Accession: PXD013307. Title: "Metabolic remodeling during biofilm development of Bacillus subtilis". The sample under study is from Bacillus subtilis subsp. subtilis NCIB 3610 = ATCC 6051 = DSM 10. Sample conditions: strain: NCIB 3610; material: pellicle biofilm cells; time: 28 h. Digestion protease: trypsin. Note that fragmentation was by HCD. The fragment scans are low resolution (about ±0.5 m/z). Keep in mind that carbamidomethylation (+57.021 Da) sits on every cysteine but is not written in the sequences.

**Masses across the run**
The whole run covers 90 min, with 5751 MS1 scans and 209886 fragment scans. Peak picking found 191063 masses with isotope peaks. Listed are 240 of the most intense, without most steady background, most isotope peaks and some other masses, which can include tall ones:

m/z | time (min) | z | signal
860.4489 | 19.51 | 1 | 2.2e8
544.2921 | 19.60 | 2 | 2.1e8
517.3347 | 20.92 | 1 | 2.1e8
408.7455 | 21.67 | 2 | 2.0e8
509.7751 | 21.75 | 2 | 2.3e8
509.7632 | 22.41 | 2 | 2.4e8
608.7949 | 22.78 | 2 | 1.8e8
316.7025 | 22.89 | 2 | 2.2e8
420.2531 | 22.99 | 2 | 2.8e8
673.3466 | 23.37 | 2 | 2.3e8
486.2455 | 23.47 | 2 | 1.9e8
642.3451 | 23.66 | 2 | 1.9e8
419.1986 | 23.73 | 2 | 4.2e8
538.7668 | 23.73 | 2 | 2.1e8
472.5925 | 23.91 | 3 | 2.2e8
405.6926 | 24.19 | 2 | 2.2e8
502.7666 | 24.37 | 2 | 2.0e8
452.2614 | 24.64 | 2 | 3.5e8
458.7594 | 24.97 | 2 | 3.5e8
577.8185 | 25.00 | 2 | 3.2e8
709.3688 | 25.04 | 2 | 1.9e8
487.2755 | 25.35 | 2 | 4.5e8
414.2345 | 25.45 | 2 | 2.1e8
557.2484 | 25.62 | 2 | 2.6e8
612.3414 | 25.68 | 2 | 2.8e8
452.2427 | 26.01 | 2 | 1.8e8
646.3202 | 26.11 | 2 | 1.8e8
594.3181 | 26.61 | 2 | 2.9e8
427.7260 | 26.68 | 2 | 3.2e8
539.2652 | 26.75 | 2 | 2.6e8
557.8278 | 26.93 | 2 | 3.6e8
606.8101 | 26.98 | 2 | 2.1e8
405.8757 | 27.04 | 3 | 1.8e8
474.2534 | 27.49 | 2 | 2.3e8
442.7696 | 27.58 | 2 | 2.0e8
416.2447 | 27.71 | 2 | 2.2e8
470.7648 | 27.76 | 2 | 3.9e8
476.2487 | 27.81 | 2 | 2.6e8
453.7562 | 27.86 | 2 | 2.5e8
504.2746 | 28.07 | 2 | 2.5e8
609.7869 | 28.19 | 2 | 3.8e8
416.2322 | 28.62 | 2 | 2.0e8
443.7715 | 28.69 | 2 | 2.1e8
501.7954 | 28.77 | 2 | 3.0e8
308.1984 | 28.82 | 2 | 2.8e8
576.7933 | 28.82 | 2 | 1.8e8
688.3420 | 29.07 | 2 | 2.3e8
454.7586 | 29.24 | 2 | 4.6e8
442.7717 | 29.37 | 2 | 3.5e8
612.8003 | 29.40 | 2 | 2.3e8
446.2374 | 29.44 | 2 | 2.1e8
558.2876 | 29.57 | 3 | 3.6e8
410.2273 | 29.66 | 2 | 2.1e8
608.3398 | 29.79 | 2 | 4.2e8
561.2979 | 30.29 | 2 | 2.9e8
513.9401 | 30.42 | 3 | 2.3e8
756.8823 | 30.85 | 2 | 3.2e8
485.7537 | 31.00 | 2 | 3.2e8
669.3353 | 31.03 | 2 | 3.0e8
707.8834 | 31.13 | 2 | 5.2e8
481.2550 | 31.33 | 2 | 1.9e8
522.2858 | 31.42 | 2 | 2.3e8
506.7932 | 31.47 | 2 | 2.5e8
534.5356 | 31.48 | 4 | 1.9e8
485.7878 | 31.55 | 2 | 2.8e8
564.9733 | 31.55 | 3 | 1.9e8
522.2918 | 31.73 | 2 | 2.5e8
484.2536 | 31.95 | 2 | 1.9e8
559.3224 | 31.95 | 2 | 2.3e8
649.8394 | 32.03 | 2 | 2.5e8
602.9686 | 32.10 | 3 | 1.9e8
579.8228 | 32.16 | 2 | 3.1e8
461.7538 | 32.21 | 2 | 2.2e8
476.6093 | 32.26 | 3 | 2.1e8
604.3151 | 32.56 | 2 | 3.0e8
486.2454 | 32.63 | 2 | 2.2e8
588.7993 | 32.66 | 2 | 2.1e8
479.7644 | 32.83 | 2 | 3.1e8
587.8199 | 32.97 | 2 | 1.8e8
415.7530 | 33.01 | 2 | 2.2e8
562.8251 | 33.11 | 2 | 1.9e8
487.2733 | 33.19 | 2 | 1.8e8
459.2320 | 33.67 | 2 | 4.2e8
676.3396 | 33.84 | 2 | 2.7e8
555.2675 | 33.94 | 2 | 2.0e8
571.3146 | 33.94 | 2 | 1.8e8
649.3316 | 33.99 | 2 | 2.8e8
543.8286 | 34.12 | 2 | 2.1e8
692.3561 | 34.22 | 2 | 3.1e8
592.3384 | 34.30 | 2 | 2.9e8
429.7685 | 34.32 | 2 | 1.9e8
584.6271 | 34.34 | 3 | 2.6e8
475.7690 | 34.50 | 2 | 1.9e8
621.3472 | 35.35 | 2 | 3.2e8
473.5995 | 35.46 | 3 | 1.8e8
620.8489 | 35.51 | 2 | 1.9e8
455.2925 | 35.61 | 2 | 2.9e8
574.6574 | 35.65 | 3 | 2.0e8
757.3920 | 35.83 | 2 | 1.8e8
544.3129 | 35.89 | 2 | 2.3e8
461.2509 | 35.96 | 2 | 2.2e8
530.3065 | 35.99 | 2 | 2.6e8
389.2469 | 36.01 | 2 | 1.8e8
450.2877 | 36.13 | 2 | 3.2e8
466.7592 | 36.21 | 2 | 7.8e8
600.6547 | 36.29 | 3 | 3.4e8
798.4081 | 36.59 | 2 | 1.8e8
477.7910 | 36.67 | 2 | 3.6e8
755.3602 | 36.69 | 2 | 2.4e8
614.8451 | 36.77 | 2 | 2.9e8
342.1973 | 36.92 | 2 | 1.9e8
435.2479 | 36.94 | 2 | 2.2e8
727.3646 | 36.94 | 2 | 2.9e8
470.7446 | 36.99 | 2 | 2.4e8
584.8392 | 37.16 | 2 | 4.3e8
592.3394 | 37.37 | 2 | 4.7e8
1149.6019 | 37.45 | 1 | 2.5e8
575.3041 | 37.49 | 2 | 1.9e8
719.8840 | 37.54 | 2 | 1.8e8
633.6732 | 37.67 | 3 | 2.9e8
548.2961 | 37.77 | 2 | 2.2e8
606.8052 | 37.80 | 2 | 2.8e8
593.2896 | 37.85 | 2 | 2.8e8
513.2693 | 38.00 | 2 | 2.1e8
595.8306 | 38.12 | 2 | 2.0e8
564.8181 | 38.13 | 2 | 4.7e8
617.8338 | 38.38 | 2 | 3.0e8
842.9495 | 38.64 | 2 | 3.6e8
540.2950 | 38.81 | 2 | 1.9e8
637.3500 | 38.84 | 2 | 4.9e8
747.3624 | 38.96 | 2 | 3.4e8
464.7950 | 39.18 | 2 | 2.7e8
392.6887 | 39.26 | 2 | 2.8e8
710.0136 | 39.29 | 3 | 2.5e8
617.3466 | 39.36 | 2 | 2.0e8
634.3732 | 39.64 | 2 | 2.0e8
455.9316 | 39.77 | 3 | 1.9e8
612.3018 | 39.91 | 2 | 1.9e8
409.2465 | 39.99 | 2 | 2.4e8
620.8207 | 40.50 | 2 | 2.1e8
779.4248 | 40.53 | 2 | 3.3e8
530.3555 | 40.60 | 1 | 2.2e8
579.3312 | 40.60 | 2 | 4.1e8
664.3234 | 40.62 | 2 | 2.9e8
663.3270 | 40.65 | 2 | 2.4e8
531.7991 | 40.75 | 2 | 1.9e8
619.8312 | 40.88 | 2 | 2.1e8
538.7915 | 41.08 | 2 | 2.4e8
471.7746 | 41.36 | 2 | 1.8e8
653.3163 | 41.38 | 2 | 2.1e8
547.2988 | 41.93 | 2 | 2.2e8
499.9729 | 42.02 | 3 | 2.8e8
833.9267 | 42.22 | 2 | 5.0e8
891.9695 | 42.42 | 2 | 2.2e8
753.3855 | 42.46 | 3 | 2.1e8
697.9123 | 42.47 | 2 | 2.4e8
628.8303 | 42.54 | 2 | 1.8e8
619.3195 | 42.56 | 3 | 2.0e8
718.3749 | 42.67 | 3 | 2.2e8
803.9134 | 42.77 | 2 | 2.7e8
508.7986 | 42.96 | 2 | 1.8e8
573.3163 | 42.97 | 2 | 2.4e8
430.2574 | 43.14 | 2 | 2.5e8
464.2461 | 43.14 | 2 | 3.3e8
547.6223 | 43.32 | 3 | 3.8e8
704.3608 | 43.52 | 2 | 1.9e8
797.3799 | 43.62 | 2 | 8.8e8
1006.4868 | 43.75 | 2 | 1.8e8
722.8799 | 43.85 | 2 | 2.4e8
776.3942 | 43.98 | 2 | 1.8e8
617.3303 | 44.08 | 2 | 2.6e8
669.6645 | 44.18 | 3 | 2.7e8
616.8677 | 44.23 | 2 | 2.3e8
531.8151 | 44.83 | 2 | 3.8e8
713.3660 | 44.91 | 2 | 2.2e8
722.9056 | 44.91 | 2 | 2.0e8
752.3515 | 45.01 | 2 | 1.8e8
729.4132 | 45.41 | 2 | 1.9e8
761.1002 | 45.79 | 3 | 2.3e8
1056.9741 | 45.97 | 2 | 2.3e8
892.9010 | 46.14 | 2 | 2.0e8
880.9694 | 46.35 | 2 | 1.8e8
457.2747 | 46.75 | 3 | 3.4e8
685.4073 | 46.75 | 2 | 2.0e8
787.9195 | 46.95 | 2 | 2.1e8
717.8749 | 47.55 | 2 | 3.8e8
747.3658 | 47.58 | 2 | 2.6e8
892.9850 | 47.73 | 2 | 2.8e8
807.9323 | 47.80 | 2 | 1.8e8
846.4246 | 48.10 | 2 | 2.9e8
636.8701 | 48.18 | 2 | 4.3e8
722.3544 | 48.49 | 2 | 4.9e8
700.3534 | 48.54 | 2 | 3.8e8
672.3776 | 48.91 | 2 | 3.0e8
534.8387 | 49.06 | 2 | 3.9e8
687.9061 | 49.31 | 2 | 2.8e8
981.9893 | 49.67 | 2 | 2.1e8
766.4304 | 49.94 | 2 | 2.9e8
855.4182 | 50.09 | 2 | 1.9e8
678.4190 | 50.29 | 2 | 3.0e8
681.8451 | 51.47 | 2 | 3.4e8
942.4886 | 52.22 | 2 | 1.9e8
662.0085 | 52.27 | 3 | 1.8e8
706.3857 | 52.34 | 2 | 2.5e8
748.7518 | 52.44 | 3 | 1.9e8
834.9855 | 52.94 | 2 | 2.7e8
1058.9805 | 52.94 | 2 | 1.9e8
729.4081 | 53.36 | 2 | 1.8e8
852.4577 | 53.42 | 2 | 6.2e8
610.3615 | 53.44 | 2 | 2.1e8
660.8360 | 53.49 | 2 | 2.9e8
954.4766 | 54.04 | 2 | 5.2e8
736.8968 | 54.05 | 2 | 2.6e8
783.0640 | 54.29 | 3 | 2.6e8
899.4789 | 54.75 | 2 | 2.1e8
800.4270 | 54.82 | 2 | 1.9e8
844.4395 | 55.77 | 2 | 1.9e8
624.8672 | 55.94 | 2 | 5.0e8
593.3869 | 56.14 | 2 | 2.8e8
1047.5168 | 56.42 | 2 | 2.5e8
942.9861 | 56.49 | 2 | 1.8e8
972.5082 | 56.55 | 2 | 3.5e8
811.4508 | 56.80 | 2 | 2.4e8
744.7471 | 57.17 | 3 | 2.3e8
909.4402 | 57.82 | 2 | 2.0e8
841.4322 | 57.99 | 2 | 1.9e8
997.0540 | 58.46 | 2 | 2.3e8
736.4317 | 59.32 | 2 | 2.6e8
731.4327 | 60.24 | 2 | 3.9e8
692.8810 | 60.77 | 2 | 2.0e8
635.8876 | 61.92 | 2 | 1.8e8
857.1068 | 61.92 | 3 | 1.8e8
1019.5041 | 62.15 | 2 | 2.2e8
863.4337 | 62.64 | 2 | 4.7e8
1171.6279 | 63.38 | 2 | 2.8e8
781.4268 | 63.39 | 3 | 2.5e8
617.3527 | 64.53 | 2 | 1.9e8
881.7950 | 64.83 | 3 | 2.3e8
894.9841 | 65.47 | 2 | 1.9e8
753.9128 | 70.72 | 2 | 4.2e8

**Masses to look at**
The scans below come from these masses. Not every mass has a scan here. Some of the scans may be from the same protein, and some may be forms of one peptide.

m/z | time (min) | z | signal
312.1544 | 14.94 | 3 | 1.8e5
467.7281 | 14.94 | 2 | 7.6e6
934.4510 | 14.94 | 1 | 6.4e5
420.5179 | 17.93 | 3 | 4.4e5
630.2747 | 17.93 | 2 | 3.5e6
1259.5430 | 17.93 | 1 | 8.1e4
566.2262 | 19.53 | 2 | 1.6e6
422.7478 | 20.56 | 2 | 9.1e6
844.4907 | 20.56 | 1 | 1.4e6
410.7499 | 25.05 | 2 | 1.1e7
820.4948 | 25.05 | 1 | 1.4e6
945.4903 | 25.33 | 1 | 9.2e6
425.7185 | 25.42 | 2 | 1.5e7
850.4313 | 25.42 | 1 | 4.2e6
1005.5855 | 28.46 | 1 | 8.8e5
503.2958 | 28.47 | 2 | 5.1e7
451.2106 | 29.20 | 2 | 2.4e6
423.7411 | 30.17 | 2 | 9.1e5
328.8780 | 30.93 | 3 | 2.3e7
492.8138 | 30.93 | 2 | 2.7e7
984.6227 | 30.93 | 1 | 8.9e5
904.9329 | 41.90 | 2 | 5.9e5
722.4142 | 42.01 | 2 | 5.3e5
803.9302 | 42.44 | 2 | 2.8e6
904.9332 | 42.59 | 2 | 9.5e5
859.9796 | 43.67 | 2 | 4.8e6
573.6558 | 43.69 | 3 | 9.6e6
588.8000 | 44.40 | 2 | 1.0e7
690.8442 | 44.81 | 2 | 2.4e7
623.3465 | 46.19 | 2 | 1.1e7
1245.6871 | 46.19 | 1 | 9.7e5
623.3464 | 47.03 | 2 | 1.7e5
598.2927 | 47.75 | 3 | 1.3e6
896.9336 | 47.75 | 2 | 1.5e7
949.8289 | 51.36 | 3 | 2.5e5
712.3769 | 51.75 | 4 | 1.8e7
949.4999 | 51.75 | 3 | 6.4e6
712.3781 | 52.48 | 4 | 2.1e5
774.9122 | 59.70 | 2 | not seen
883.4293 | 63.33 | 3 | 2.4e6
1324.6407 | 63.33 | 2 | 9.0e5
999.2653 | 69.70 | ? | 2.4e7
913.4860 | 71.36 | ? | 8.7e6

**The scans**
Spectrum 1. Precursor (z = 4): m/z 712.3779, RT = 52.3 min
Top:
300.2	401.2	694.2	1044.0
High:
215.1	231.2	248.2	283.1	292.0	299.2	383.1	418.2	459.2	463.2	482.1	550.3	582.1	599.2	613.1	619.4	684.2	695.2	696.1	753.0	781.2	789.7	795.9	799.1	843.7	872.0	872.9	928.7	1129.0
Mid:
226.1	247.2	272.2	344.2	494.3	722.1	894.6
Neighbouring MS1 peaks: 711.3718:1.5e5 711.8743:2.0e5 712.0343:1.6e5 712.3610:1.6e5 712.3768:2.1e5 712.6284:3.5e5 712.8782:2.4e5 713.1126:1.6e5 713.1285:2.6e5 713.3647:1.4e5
Call: GNQYQGITEIGIEHLDLALANHAQIK (good, 90%)
Protein: N-acetyl-S-hydroxy-L-cysteine reductase (cmoI, O34639)
Identified fragments: 1044.0 [y19++], 300.2 [b3], 872.0 [y16++], 1129.0 [y21++], 482.1 [y13+++], 928.7 [y17++], 753.0 [y21+++], 696.1 [y19+++], 843.7 [y15++], 463.2 [b4], 459.2 [y4], 722.1 [y13++], 272.2 [a3], 894.6 [y8]

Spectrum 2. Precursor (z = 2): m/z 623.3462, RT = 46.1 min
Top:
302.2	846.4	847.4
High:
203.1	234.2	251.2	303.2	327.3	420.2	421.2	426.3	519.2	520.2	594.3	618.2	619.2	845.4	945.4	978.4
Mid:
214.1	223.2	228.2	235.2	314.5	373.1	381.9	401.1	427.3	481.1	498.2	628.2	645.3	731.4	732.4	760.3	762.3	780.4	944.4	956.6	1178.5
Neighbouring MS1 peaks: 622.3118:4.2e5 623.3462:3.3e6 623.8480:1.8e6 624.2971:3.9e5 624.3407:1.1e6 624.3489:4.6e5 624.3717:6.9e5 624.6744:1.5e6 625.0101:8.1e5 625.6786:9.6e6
Call: SDVVNIVVWSK (firm, 99%)
Protein: N-acetyl-S-hydroxy-L-cysteine reductase (cmoI, O34639)
Identified fragments: 302.2 [b3], 420.2 [y3], 618.2 [y5], 234.2 [y2], 519.2 [y4], 203.1 [b2], 845.4 [y7], 944.4 [y8], 628.2 [b6], 401.1 [b4], 373.1 [a4], 498.2 [b5-NH3], 731.4 [y6]

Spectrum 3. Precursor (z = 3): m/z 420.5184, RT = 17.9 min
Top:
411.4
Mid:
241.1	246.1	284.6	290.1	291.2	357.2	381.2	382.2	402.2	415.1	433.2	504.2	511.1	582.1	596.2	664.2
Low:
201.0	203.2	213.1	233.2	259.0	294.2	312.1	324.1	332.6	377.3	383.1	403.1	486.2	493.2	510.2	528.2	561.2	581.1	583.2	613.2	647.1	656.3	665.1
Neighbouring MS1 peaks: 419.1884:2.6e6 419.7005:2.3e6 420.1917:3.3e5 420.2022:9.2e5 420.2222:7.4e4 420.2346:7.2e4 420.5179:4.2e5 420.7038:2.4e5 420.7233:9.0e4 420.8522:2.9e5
Call: KGCSYCEEVK (good, 90%)
Protein: N-acetyl-S-hydroxy-L-cysteine reductase (cmoI, O34639)
Identified fragments: 664.2 [y5], 433.2 [b4], 415.1 [b4-H2O], 246.1 [y2], 504.2 [y4], 596.2 [b5], 357.2 [y3-H2O], 665.1 [y5 iso1], 486.2 [y4-H2O], 332.6 [y5++]

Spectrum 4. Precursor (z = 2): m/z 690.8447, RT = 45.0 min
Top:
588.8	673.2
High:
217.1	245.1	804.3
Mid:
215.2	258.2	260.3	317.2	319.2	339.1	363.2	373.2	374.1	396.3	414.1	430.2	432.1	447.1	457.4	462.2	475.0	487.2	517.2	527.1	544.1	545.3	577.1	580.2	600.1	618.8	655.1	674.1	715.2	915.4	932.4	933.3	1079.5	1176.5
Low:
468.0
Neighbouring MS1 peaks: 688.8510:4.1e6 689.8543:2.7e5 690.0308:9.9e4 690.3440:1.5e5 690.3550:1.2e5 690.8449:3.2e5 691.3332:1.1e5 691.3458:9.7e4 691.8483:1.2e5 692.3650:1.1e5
Call: GFPFQNIDVSEK (firm, 99%)
Protein: N-acetyl-S-hydroxy-L-cysteine reductase (cmoI, O34639)
Identified fragments: 588.8 [y10++], 673.2 [b6-H2O or y6-NH3], 804.3 [y7], 932.4 [y8], 363.2 [y3], 1079.5 [y9], 462.2 [y4], 1176.5 [y10], 933.3 [y8 iso1], 577.1 [y5 or b5], 915.4 [y8-NH3], 258.2 [y2-H2O]

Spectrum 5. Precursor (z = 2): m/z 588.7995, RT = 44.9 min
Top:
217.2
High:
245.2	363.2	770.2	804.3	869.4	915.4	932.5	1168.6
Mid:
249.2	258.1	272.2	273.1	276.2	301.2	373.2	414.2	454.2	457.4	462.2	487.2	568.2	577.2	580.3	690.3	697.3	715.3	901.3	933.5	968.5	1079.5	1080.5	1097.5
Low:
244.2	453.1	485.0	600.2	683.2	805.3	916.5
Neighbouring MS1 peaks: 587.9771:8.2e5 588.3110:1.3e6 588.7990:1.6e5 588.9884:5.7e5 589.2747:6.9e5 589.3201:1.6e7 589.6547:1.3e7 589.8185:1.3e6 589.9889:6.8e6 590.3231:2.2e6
Relative to scan 4, the neutral mass is about 204.09 Da lighter. Recurring here: scan 4's y3, y4, y7, y8 and y9.
Call: PFQNIDVSEK (firm, 99%)
Protein: N-acetyl-S-hydroxy-L-cysteine reductase (cmoI, O34639)
Identified fragments: 217.2 [a2], 932.5 [y8], 245.2 [b2], 804.3 [y7], 363.2 [y3], 462.2 [y4], 1079.5 [y9], 577.2 [y5], 276.2 [y2], 373.2 [b3], 1080.5 [y9 iso1], 690.3 [y6], 487.2 [b4], 715.3 [b6], 258.1 [y2-H2O], 901.3 [b8], 933.5 [y8 iso1], 697.3 [b6-H2O], 805.3 [y7 iso1], 600.2 [b5]

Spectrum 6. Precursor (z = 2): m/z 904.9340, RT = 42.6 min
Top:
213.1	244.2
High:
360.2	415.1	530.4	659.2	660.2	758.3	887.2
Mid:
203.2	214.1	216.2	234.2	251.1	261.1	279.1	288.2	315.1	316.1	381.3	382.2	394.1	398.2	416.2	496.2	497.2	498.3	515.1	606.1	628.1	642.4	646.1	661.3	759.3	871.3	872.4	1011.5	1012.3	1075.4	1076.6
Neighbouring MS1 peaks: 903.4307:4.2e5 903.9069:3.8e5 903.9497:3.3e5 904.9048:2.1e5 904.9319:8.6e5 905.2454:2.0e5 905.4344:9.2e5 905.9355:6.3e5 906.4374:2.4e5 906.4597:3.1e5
Call: VLFMDQGM(ox)IVEDGNPK (firm, 98%)
Protein: Arginine transport ATP-binding protein ArtM (artM, P54537)
Identified fragments: 244.2 [y2], 213.1 [b2], 360.2 [b3], 415.1 [y4], 758.3 [y7], 659.2 [y6], 759.3 [y7 iso1], 1075.4 [y10], 871.3 [y8], 398.2 [y4-NH3], 416.2 [y4 iso1], 606.1 [b5]

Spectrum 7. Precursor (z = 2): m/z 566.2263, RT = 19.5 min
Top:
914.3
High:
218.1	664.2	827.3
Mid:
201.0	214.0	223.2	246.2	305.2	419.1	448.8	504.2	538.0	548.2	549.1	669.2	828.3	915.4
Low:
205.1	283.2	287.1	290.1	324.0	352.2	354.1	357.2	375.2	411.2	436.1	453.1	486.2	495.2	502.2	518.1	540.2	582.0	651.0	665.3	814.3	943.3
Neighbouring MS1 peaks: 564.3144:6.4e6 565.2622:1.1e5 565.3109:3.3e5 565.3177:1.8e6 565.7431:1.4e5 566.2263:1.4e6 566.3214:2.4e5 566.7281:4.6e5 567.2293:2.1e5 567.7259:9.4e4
Relative to scan 3, the neutral mass is about 128.10 Da lighter. Shared peaks include that scan's y2, y4 and y5. Shifted by that mass: that scan's b4 to 305.2 (b3 here).
Call: GCSYCEEVK (firm, 99%)
Protein: N-acetyl-S-hydroxy-L-cysteine reductase (cmoI, O34639)
Identified fragments: 914.3 [y7], 664.2 [y5], 827.3 [y6], 218.1 [b2], 915.4 [y7 iso1], 246.2 [y2], 448.8 [y7-H2O++], 504.2 [y4], 828.3 [y6 iso1], 305.2 [b3], 538.0 [y8++], 357.2 [y3-H2O], 287.1 [b3-H2O], 375.2 [y3], 665.3 [y5 iso1], 486.2 [y4-H2O]

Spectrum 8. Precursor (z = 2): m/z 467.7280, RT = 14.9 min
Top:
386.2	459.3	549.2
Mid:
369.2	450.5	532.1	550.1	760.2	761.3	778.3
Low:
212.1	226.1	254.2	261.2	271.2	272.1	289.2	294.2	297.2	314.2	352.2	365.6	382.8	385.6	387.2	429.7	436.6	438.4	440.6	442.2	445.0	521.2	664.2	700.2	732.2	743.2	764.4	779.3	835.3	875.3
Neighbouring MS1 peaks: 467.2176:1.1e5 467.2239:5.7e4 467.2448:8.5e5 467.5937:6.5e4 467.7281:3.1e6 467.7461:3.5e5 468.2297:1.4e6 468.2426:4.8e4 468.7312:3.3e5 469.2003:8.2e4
Call: RNDYPNR (firm, 99%)
Protein: Arginine transport ATP-binding protein ArtM (artM, P54537)
Identified fragments: 549.2 [y4], 386.2 [y3 or b3], 550.1 [y4 iso1], 369.2 [b3-NH3 or y3-NH3], 778.3 [y6], 760.2 [b6], 532.1 [b4-NH3 or y4-NH3], 664.2 [y5], 272.1 [y2-NH3], 779.3 [y6 iso1], 743.2 [b6-NH3], 254.2 [b2-NH3], 289.2 [y2], 521.2 [a4]

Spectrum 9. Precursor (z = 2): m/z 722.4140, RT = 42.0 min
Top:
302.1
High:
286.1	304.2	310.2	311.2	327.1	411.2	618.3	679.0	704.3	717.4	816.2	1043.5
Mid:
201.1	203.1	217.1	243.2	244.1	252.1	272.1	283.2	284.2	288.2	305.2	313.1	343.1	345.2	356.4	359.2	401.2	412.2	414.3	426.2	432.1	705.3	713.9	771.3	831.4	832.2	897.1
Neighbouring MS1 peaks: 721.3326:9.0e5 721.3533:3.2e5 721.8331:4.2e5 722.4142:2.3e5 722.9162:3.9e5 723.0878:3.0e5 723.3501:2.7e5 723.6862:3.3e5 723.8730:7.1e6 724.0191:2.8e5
Relative to scan 2, this peptide measures about 198.14 Da heavier. The peaks in common include that scan's b2, b3 and b4. Moved by the same mass: scan 2's y2 to 432.1 (y3 here), y3 to 618.3 (y4 here), y4 to 717.4 (y5 here), y7 to 1043.5 (y8 here).
Call: SDVVNIVVWSK(but)K (tentative, 50%); or SDVVNIVVWSKK(but) (tentative, 40%)
Protein: N-acetyl-S-hydroxy-L-cysteine reductase (cmoI, O34639)
Identified fragments (first sequence): 302.1 [b3], 618.3 [y4], 717.4 [y5], 679.0 [y11++], 327.1 [y2-H2O], 1043.5 [y8], 345.2 [y2], 432.1 [y3], 203.1 [b2], 414.3 [y3-H2O], 401.2 [b4]

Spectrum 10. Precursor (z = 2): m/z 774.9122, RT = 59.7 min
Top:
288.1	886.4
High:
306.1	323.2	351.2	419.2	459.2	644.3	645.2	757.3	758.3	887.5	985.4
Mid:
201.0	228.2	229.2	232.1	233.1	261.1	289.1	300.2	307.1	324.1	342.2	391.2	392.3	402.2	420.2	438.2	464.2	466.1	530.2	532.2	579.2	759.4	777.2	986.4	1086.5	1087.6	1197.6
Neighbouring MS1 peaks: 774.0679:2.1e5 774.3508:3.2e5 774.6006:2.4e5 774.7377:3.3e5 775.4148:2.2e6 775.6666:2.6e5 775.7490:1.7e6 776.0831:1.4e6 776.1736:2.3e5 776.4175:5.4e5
Call: unassigned

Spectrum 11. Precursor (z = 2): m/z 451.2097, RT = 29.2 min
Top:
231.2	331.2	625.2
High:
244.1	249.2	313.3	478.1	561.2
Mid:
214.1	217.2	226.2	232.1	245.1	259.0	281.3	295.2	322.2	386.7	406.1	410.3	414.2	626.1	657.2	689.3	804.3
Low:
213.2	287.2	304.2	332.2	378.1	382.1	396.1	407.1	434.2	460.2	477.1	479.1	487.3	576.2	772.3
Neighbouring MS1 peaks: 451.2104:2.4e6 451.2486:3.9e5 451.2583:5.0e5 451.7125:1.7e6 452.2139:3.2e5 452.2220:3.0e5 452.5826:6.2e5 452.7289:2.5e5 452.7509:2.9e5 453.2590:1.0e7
Call: EFFM(ox)SPK (firm, 99%)
Protein: Arginine transport ATP-binding protein ArtM (artM, P54537)
Identified fragments: 625.2 [y5], 331.2 [y3], 478.1 [y4], 313.3 [y5++], 249.2 [a2], 244.1 [y2], 406.1 [b3-H2O], 626.1 [y5 iso1], 386.7 [y6++], 226.2 [y2-H2O], 259.0 [b2-H2O], 479.1 [y4 iso1], 460.2 [y4-H2O], 396.1 [a3], 407.1 [b3-H2O iso1], 772.3 [y6]

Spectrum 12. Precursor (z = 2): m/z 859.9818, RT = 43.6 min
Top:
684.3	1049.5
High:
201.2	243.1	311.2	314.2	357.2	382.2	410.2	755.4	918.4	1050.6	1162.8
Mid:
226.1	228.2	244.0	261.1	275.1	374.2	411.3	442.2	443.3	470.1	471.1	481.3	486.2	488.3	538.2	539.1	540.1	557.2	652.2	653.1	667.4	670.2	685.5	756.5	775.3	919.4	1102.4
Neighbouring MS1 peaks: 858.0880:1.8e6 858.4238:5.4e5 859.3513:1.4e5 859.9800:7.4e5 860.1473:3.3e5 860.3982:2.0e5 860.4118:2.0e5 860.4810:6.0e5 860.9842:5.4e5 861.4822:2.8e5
Call: TVLENIMYAPVNVKK (firm, 99%)
Protein: Arginine transport ATP-binding protein ArtM (artM, P54537)
Identified fragments: 1049.5 [y9], 684.3 [y6], 357.2 [y3-NH3], 201.2 [b2], 755.4 [y7], 918.4 [y8], 314.2 [b3], 1050.6 [y9 iso1], 488.3 [y4], 275.1 [y2], 443.3 [b4], 670.2 [b6], 557.2 [b5], 685.5 [y6 iso1], 919.4 [y8 iso1], 756.5 [y7 iso1], 374.2 [y3], 667.4 [y6-NH3]

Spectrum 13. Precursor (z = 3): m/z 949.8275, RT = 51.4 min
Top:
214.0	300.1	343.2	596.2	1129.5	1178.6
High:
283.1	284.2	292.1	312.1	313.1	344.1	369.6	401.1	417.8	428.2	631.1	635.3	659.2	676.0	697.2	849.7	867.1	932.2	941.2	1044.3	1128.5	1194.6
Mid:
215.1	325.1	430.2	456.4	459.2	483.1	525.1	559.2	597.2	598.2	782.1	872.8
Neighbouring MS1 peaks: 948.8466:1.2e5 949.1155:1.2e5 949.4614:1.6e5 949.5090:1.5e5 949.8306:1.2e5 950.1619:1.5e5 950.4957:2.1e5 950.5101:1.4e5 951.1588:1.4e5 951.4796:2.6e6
Relative to scan 1, the neutral mass is about 0.98 Da heavier. The peaks in common include that scan's b3, y4 and y19++.
Call: GNQYQGITEIGIEHLDLALAN(deam)HAQIK (fair, 80%); or none of these (speculative, 20%)
Protein: N-acetyl-S-hydroxy-L-cysteine reductase (cmoI, O34639), if the peptide is right
Identified fragments: 596.2 [y5], 300.1 [b3], 1129.5 [y21++], 1044.3 [y19++], 1194.6 [y11], 598.2 [y11++], 459.2 [y4], 597.2 [y5 iso1], 782.1 [y7], 872.8 [y16++]

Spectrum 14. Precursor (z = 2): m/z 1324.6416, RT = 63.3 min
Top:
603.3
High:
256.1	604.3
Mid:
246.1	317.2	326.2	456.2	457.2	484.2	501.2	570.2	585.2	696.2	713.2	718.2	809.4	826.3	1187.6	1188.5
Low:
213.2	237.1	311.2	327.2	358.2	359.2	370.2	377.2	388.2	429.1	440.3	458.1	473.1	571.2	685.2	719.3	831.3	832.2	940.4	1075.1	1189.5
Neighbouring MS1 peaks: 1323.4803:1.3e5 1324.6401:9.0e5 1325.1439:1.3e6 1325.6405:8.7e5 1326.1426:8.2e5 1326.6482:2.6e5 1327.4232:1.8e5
Call: ALAMNPDIMLFDEPTSALDPEMVK (good, 90%)
Protein: Arginine transport ATP-binding protein ArtM (artM, P54537)
Identified fragments: 603.3 [y5], 604.3 [y5 iso1], 256.1 [b3], 1187.6 [y11], 1188.5 [y11 iso1], 718.2 [y6], 585.2 [y5-H2O], 501.2 [b5], 484.2 [b5-NH3], 826.3 [b8], 696.2 [b7-NH3], 246.1 [y2], 809.4 [b8-NH3], 713.2 [b7], 570.2 [a6], 377.2 [y3], 831.3 [y7], 940.4 [b9-NH3], 719.3 [y6 iso1], 473.1 [a5], 685.2 [a7]

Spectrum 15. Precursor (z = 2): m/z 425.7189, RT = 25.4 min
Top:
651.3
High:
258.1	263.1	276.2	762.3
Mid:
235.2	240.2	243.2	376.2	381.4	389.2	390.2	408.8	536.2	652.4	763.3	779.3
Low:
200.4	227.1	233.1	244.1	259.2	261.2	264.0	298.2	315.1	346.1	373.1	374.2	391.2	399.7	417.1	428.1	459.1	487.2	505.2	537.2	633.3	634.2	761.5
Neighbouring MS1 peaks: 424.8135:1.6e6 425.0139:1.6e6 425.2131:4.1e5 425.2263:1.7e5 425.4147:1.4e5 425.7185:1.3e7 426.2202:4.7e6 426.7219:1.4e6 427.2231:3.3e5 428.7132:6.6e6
Call: AQDFLEK (firm, 99%)
Protein: Arginine transport ATP-binding protein ArtM (artM, P54537)
Identified fragments: 651.3 [y5], 276.2 [y2], 258.1 [y2-H2O], 536.2 [y4], 389.2 [y3], 652.4 [y5 iso1], 779.3 [y6], 315.1 [b3], 537.2 [y4 iso1], 633.3 [y5-H2O], 298.2 [b3-NH3]

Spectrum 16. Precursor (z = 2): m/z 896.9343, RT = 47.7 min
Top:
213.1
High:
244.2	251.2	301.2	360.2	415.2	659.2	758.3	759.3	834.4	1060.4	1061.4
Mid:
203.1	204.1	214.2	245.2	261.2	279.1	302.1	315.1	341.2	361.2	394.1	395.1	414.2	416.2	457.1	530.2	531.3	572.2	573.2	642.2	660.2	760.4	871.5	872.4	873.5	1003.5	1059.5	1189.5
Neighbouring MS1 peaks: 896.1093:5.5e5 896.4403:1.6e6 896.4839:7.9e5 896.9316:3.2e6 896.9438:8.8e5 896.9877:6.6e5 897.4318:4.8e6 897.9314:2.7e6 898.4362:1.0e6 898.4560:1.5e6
Compared with scan 6, the neutral mass is about 16.00 Da lighter. The peaks in common include that scan's b2, b3, y2, y4, y6, y7 and y8. Moved by the same mass: that scan's y10 to 1059.5.
Call: VLFMDQGMIVEDGNPK (firm, 99%)
Protein: Arginine transport ATP-binding protein ArtM (artM, P54537)
Identified fragments: 213.1 [b2], 244.2 [y2], 415.2 [y4], 360.2 [b3], 758.3 [y7], 659.2 [y6], 530.2 [y5], 1059.5 [y10], 871.5 [y8], 660.2 [y6 iso1], 341.2 [y3-NH3], 642.2 [y6-NH3]

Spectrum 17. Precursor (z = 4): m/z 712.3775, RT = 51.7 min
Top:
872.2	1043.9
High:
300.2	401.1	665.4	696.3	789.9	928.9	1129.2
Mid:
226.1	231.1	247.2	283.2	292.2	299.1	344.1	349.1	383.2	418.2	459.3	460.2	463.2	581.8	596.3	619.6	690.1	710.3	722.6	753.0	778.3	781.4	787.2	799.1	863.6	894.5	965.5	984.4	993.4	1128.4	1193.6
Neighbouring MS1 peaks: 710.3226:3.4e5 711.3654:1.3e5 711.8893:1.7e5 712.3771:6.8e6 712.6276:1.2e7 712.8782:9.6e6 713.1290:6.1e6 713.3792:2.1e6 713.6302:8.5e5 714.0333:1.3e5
The same precursor as scan 1. The peaks in common include scan 1's b4, y4, y8, y16++, y17++, y19++, y19+++ and y21+++.
Call: GNQYQGITEIGIEHLDLALANHAQIK (firm, 99%)
Protein: N-acetyl-S-hydroxy-L-cysteine reductase (cmoI, O34639)
Identified fragments: 872.2 [y16++], 1043.9 [y19++], 928.9 [y17++], 696.3 [y19+++], 300.2 [b3], 993.4 [y18++], 722.6 [y13++], 781.4 [y7], 753.0 [y21+++], 787.2 [y14++], 619.6 [y17+++], 1193.6 [y11], 459.3 [y4], 581.8 [y16+++ or b11++], 710.3 [y6], 894.5 [y8], 778.3 [y14-NH3++ or y14-H2O++], 1128.4 [y21++], 965.5 [y9], 463.2 [b4], 596.3 [y5]

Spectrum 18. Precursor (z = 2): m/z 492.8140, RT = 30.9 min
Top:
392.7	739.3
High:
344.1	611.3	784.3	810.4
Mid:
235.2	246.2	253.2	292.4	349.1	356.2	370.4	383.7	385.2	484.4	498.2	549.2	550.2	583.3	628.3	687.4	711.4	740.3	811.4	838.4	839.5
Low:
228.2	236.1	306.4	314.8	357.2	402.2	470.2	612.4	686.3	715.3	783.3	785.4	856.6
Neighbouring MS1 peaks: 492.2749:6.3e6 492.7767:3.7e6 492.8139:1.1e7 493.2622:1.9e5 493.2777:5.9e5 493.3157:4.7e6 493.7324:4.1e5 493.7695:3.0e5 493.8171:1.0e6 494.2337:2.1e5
Call: LRDILQVK (firm, 99%)
Protein: N-acetyl-S-hydroxy-L-cysteine reductase (cmoI, O34639)
Identified fragments: 739.3 [b6], 611.3 [b5], 838.4 [b7], 246.2 [y2], 740.3 [b6 iso1], 498.2 [b4], 711.4 [a6], 385.2 [b3], 370.4 [b6++], 583.3 [y5-NH3 or a5], 356.2 [y3-H2O], 839.5 [b7 iso1], 253.2 [b2-NH3], 612.4 [b5 iso1], 228.2 [y2-H2O], 715.3 [y6]

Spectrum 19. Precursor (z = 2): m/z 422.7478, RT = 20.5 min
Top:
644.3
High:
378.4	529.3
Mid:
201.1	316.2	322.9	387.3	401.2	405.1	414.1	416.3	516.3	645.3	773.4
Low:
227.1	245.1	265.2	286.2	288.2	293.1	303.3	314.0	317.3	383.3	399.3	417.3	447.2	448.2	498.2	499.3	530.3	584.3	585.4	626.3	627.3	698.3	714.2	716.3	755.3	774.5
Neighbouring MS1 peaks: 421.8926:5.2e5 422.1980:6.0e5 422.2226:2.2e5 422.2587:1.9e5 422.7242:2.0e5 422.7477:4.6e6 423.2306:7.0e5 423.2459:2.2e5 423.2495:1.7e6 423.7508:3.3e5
Call: AEDLLRK (good, 90%); or AEDLIKR (speculative, 5%)
Protein: Arginine transport ATP-binding protein ArtM (artM, P54537)
Identified fragments (first sequence): 644.3 [y5], 529.3 [y4], 378.4 [y6-H2O++], 201.1 [b2], 645.3 [y5 iso1], 416.3 [y3], 316.2 [b3], 387.3 [y6++], 773.4 [y6], 322.9 [y5++], 401.2 [a4], 303.3 [y2], 627.3 [y5-NH3], 265.2 [y4++], 288.2 [a3], 530.3 [y4 iso1], 626.3 [y5-H2O], 755.3 [y6-H2O], 698.3 [b6], 399.3 [y3-NH3], 286.2 [y2-NH3], 417.3 [y3 iso1], 774.5 [y6 iso1]

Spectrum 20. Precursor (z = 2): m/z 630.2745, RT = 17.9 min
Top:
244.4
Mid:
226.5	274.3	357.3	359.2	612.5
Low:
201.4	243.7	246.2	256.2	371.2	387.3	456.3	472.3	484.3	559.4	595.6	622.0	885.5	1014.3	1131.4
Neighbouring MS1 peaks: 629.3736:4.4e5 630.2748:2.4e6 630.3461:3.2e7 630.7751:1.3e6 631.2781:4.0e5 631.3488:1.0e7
Call: KGCSYCEEVK (good, 90%)
Protein: N-acetyl-S-hydroxy-L-cysteine reductase (cmoI, O34639)
Identified fragments: 357.3 [y3-H2O], 1131.4 [y9], 246.2 [y2], 1014.3 [b8], 885.5 [b7]

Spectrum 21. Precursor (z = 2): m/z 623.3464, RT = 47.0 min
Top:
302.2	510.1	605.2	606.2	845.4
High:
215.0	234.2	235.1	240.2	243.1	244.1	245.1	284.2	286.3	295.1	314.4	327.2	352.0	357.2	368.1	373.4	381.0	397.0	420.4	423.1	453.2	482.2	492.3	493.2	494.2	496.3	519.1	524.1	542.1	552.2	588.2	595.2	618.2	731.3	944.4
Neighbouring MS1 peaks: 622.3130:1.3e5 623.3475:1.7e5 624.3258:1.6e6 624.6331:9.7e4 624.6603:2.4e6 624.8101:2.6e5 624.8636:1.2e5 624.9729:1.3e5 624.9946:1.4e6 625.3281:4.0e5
The same precursor as scan 2. The peaks in common include scan 2's b3, y2, y3, y4, y5, y6, y7 and y8.
Call: SDVVNIVVWSK (firm, 99%)
Protein: N-acetyl-S-hydroxy-L-cysteine reductase (cmoI, O34639)
Identified fragments: 845.4 [y7], 302.2 [b3], 519.1 [y4], 234.2 [y2], 420.4 [y3], 944.4 [y8], 618.2 [y5], 731.3 [y6]

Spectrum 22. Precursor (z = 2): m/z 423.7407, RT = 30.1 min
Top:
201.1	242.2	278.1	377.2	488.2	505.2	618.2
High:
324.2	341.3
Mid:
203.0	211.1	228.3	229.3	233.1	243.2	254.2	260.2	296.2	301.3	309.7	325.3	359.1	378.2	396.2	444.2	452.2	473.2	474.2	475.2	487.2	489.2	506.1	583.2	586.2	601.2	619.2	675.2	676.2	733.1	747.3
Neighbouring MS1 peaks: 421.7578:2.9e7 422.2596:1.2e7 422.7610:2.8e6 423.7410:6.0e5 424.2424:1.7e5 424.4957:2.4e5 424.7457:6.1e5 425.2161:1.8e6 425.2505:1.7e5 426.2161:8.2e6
Call: EVLQVMK (good, 95%)
Protein: Arginine transport ATP-binding protein ArtM (artM, P54537)
Identified fragments: 618.2 [y5], 278.1 [y2], 488.2 [y4-NH3], 377.2 [y3], 201.1 [a2], 505.2 [y4], 324.2 [b3-H2O], 619.2 [y5 iso1], 211.1 [b2-H2O], 309.7 [y5++], 452.2 [b4-H2O], 506.1 [y4 iso1], 489.2 [y4-NH3 iso1], 378.2 [y3 iso1], 359.1 [y3-H2O or y6++]

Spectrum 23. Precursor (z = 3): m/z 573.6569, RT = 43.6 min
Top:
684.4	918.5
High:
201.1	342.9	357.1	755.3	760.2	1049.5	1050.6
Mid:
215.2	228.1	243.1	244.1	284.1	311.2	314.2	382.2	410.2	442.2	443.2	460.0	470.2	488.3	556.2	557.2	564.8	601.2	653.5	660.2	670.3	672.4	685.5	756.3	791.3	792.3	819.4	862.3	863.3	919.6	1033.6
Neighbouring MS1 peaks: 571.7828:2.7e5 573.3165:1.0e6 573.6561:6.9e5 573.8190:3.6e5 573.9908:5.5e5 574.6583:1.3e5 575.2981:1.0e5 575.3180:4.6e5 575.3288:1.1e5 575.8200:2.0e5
Same neutral mass as scan 12, at another charge and at about the same time. Shared peaks include that scan's b2, b3, b6, y4, y6, y7, y8 and y9.
Call: TVLENIMYAPVNVKK (firm, 99%)
Protein: Arginine transport ATP-binding protein ArtM (artM, P54537)
Identified fragments: 684.4 [y6], 918.5 [y8], 755.3 [y7], 1049.5 [y9], 760.2 [y13++], 201.1 [b2], 342.9 [y6++], 1050.6 [y9 iso1], 919.6 [y8 iso1], 488.3 [y4], 685.5 [y6 iso1], 670.3 [b6], 470.2 [y4-H2O], 756.3 [y7 iso1], 460.0 [y8++], 314.2 [b3]

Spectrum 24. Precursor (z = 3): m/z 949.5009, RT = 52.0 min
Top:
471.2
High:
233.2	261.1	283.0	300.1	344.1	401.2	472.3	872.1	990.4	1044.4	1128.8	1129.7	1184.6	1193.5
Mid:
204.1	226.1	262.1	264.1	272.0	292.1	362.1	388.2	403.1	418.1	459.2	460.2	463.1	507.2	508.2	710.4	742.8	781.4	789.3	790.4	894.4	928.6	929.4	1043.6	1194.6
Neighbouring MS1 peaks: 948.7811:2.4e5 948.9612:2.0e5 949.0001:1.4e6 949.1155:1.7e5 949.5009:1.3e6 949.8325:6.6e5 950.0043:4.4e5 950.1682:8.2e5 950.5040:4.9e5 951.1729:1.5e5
Same neutral mass as scan 17, in a different charge state and at about the same time. Recurring here: that scan's y6, y7, y8, y11, y16++, y17++, y19++ and y21++.
Call: GNQYQGITEIGIEHLDLALANHAQIK (good, 90%)
Protein: N-acetyl-S-hydroxy-L-cysteine reductase (cmoI, O34639)
Identified fragments: 300.1 [b3], 1128.8 [y21++], 1193.5 [y11], 283.0 [b3-NH3], 872.1 [y16++], 1043.6 [y19++], 463.1 [b4], 459.2 [y4], 781.4 [y7], 928.6 [y17++], 894.4 [y8], 388.2 [y3], 272.0 [a3], 710.4 [y6]

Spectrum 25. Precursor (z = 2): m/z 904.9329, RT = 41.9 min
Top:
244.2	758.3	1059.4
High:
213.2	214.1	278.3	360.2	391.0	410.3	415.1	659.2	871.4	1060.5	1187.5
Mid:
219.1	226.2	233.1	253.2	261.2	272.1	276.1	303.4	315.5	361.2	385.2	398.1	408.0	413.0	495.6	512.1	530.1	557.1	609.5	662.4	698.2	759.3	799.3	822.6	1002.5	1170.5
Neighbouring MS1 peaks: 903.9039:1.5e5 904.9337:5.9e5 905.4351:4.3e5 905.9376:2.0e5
Same precursor as scan 6. A modification may sit on another residue here, which would move the fragments between the two sites. Recurring here: that scan's b2, b3, y2, y4, y6, y7 and y8.
Call: VLFM(ox)DQGMIVEDGNPK (firm, 99%)
Protein: Arginine transport ATP-binding protein ArtM (artM, P54537)
Identified fragments: 244.2 [y2], 758.3 [y7], 1059.4 [y10], 213.2 [b2], 659.2 [y6], 871.4 [y8], 415.1 [y4], 1060.5 [y10 iso1], 360.2 [b3], 1187.5 [y11], 530.1 [y5], 759.3 [y7 iso1], 226.2 [y2-H2O], 398.1 [y4-NH3], 512.1 [y5-H2O], 1002.5 [y9], 1170.5 [y11-NH3]

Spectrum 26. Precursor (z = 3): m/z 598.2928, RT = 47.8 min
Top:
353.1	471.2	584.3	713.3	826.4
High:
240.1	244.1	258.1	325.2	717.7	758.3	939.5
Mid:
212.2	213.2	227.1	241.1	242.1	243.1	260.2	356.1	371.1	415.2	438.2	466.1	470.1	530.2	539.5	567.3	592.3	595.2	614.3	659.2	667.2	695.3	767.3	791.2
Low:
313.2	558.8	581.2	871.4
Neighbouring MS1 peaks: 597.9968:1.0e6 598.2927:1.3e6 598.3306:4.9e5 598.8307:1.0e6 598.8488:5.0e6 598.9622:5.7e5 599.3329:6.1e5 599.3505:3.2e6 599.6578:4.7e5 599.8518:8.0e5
The same neutral mass as scan 16, at another charge and at about the same time. The peaks in common include that scan's y2, y4, y6, y7 and y8.
Call: VLFMDQGMIVEDGNPK (firm, 99%)
Protein: Arginine transport ATP-binding protein ArtM (artM, P54537)
Identified fragments: 244.1 [y2], 717.7 [y13++], 758.3 [y7], 659.2 [y6], 530.2 [y5 or y10++], 791.2 [y14++ or b7], 415.2 [y4], 592.3 [prec-H2O+++], 227.1 [y2-NH3], 558.8 [b10-H2O++], 871.4 [y8]

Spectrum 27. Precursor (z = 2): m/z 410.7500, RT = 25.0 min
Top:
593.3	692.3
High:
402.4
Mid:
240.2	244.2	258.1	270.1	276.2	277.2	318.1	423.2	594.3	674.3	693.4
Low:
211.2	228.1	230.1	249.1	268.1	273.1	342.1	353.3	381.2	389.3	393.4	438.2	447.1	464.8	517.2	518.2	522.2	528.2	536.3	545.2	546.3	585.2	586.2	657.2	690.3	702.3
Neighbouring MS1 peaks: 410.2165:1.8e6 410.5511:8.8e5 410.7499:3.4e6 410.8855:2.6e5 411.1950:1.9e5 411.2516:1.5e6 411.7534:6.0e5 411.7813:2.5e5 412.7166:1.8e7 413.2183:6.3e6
Call: KVGLFEK (firm, 99%)
Protein: Arginine transport ATP-binding protein ArtM (artM, P54537)
Identified fragments: 593.3 [y5], 692.3 [y6], 423.2 [y3], 276.2 [y2], 258.1 [y2-H2O], 693.4 [y6 iso1], 594.3 [y5 iso1], 674.3 [b6], 381.2 [b4-NH3], 211.2 [b2-NH3], 536.3 [y4], 528.2 [b5-NH3], 545.2 [b5], 228.1 [b2], 518.2 [y4-H2O], 657.2 [b6-NH3], 268.1 [b3-NH3]

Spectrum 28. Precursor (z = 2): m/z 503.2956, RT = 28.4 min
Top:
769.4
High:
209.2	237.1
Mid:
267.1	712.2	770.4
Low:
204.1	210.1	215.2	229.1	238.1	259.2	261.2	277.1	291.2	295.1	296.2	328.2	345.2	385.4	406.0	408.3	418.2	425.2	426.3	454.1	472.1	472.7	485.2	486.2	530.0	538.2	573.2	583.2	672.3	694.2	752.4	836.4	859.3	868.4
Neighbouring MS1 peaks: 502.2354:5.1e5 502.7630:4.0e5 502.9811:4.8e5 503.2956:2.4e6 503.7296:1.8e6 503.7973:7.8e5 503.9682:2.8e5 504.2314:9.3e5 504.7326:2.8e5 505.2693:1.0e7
Call: HVPVVEIGR (firm, 99%)
Protein: N-acetyl-S-hydroxy-L-cysteine reductase (cmoI, O34639)
Identified fragments: 769.4 [y7], 209.2 [a2], 237.1 [b2], 770.4 [y7 iso1], 267.1 [b5++], 345.2 [y3], 385.4 [y7++], 672.3 [y6], 868.4 [y8], 573.2 [y5], 752.4 [y7-NH3]

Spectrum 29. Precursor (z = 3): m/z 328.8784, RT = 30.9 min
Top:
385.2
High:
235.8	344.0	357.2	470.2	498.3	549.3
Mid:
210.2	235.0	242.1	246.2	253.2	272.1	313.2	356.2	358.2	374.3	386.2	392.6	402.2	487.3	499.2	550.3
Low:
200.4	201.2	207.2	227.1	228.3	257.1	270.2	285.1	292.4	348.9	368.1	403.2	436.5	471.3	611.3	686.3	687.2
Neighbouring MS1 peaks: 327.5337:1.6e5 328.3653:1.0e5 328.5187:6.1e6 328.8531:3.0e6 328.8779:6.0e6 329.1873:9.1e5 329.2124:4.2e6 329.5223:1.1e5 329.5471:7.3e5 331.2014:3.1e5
Same neutral mass as scan 18, at another charge and at about the same time. Recurring here: that scan's b3, b4, b5 and y2.
Call: LRDILQVK (firm, 99%)
Protein: N-acetyl-S-hydroxy-L-cysteine reductase (cmoI, O34639)
Identified fragments: 385.2 [b3], 357.2 [a3], 498.3 [b4], 356.2 [y3-H2O], 386.2 [b3 iso1], 246.2 [y2], 487.3 [y4], 499.2 [b4 iso1], 253.2 [b2-NH3], 242.1 [a2], 374.3 [y3], 228.3 [y2-H2O], 270.2 [b2], 611.3 [b5], 368.1 [b3-NH3], 436.5 [y7++]

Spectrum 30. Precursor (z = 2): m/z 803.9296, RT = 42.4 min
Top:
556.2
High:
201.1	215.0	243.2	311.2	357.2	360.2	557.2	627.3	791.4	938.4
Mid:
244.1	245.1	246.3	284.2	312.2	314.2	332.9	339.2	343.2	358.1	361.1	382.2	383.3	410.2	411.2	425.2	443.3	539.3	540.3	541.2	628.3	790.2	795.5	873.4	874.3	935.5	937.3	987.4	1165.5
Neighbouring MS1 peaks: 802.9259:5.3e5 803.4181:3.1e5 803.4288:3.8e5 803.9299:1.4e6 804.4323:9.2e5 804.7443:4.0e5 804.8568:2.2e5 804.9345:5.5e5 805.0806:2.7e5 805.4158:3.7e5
Compared with scan 23, this peptide measures about 112.10 Da lighter. Recurring here: scan 23's b2 and b3. Shifted by that mass: scan 23's y9 to 937.3 (y8 here).
Call: TVLENIM(ox)YAPVNVK (firm, 99%)
Protein: Arginine transport ATP-binding protein ArtM (artM, P54537)
Identified fragments: 556.2 [y5], 201.1 [b2], 627.3 [y6], 360.2 [y3], 540.3 [b5-NH3], 790.2 [y7], 314.2 [b3], 443.3 [b4], 539.3 [b5-H2O or y5-NH3], 541.2 [b5-NH3 iso1], 937.3 [y8], 343.2 [y3-NH3], 425.2 [b4-H2O]

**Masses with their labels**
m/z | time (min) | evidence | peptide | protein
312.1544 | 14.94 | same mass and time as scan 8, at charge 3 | RNDYPNR | artM
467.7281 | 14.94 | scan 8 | RNDYPNR | artM
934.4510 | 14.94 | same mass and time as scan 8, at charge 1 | RNDYPNR | artM
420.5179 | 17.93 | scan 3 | KGCSYCEEVK | cmoI
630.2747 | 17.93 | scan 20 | KGCSYCEEVK | cmoI
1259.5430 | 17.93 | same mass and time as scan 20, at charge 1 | KGCSYCEEVK | cmoI
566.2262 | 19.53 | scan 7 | GCSYCEEVK | cmoI
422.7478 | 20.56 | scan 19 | AEDLLRK | artM
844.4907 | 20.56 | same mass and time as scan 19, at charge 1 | AEDLLRK | artM
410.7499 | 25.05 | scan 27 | KVGLFEK | artM
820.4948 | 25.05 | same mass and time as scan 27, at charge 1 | KVGLFEK | artM
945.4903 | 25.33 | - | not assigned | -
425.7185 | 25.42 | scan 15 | AQDFLEK | artM
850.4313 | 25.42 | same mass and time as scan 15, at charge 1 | AQDFLEK | artM
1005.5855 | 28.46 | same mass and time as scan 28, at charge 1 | HVPVVEIGR | cmoI
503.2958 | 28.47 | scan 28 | HVPVVEIGR | cmoI
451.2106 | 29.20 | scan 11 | EFFM(ox)SPK | artM
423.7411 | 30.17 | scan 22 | EVLQVMK | artM
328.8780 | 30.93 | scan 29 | LRDILQVK | cmoI
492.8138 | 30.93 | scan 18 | LRDILQVK | cmoI
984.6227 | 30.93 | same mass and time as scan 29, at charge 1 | LRDILQVK | cmoI
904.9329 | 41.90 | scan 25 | VLFM(ox)DQGMIVEDGNPK | artM
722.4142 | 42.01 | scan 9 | SDVVNIVVWSK(but)K (site uncertain) | cmoI
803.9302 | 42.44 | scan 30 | TVLENIM(ox)YAPVNVK | artM
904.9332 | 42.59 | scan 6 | VLFMDQGM(ox)IVEDGNPK | artM
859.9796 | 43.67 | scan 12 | TVLENIMYAPVNVKK | artM
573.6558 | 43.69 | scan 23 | TVLENIMYAPVNVKK | artM
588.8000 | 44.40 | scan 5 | PFQNIDVSEK | cmoI
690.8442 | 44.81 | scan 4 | GFPFQNIDVSEK | cmoI
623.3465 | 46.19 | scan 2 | SDVVNIVVWSK | cmoI
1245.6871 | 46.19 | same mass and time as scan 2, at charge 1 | SDVVNIVVWSK | cmoI
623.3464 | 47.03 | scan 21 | SDVVNIVVWSK | cmoI
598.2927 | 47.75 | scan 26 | VLFMDQGMIVEDGNPK | artM
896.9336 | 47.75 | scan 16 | VLFMDQGMIVEDGNPK | artM
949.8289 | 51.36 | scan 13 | GNQYQGITEIGIEHLDLALAN(deam)HAQIK (uncertain) | cmoI, if the peptide is right
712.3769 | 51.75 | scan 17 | GNQYQGITEIGIEHLDLALANHAQIK | cmoI
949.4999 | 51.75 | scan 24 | GNQYQGITEIGIEHLDLALANHAQIK | cmoI
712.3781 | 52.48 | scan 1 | GNQYQGITEIGIEHLDLALANHAQIK | cmoI
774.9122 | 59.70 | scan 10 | not assigned | -
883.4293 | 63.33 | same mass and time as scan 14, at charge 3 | ALAMNPDIMLFDEPTSALDPEMVK | artM
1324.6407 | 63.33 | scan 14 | ALAMNPDIMLFDEPTSALDPEMVK | artM
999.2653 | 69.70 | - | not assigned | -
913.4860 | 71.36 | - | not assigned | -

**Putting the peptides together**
- Scans 1, 2, 3, 4, 5, 7, 9, 17, 18, 20, 21, 24, 28 and 29: 9 peptides of N-acetyl-S-hydroxy-L-cysteine reductase (cmoI, O34639). These scans cover residues 2-22, 29-40, 43-50 and 55-89 of its 93 residues. Scan 13 may belong here too.
- Scans 6, 8, 11, 12, 14, 15, 16, 19, 22, 23, 25, 26, 27 and 30: 10 peptides of Arginine transport ATP-binding protein ArtM (artM, P54537). These scans cover residues 93-107, 117-136, 150-180, 206-228 and 232-238 of its 240 residues.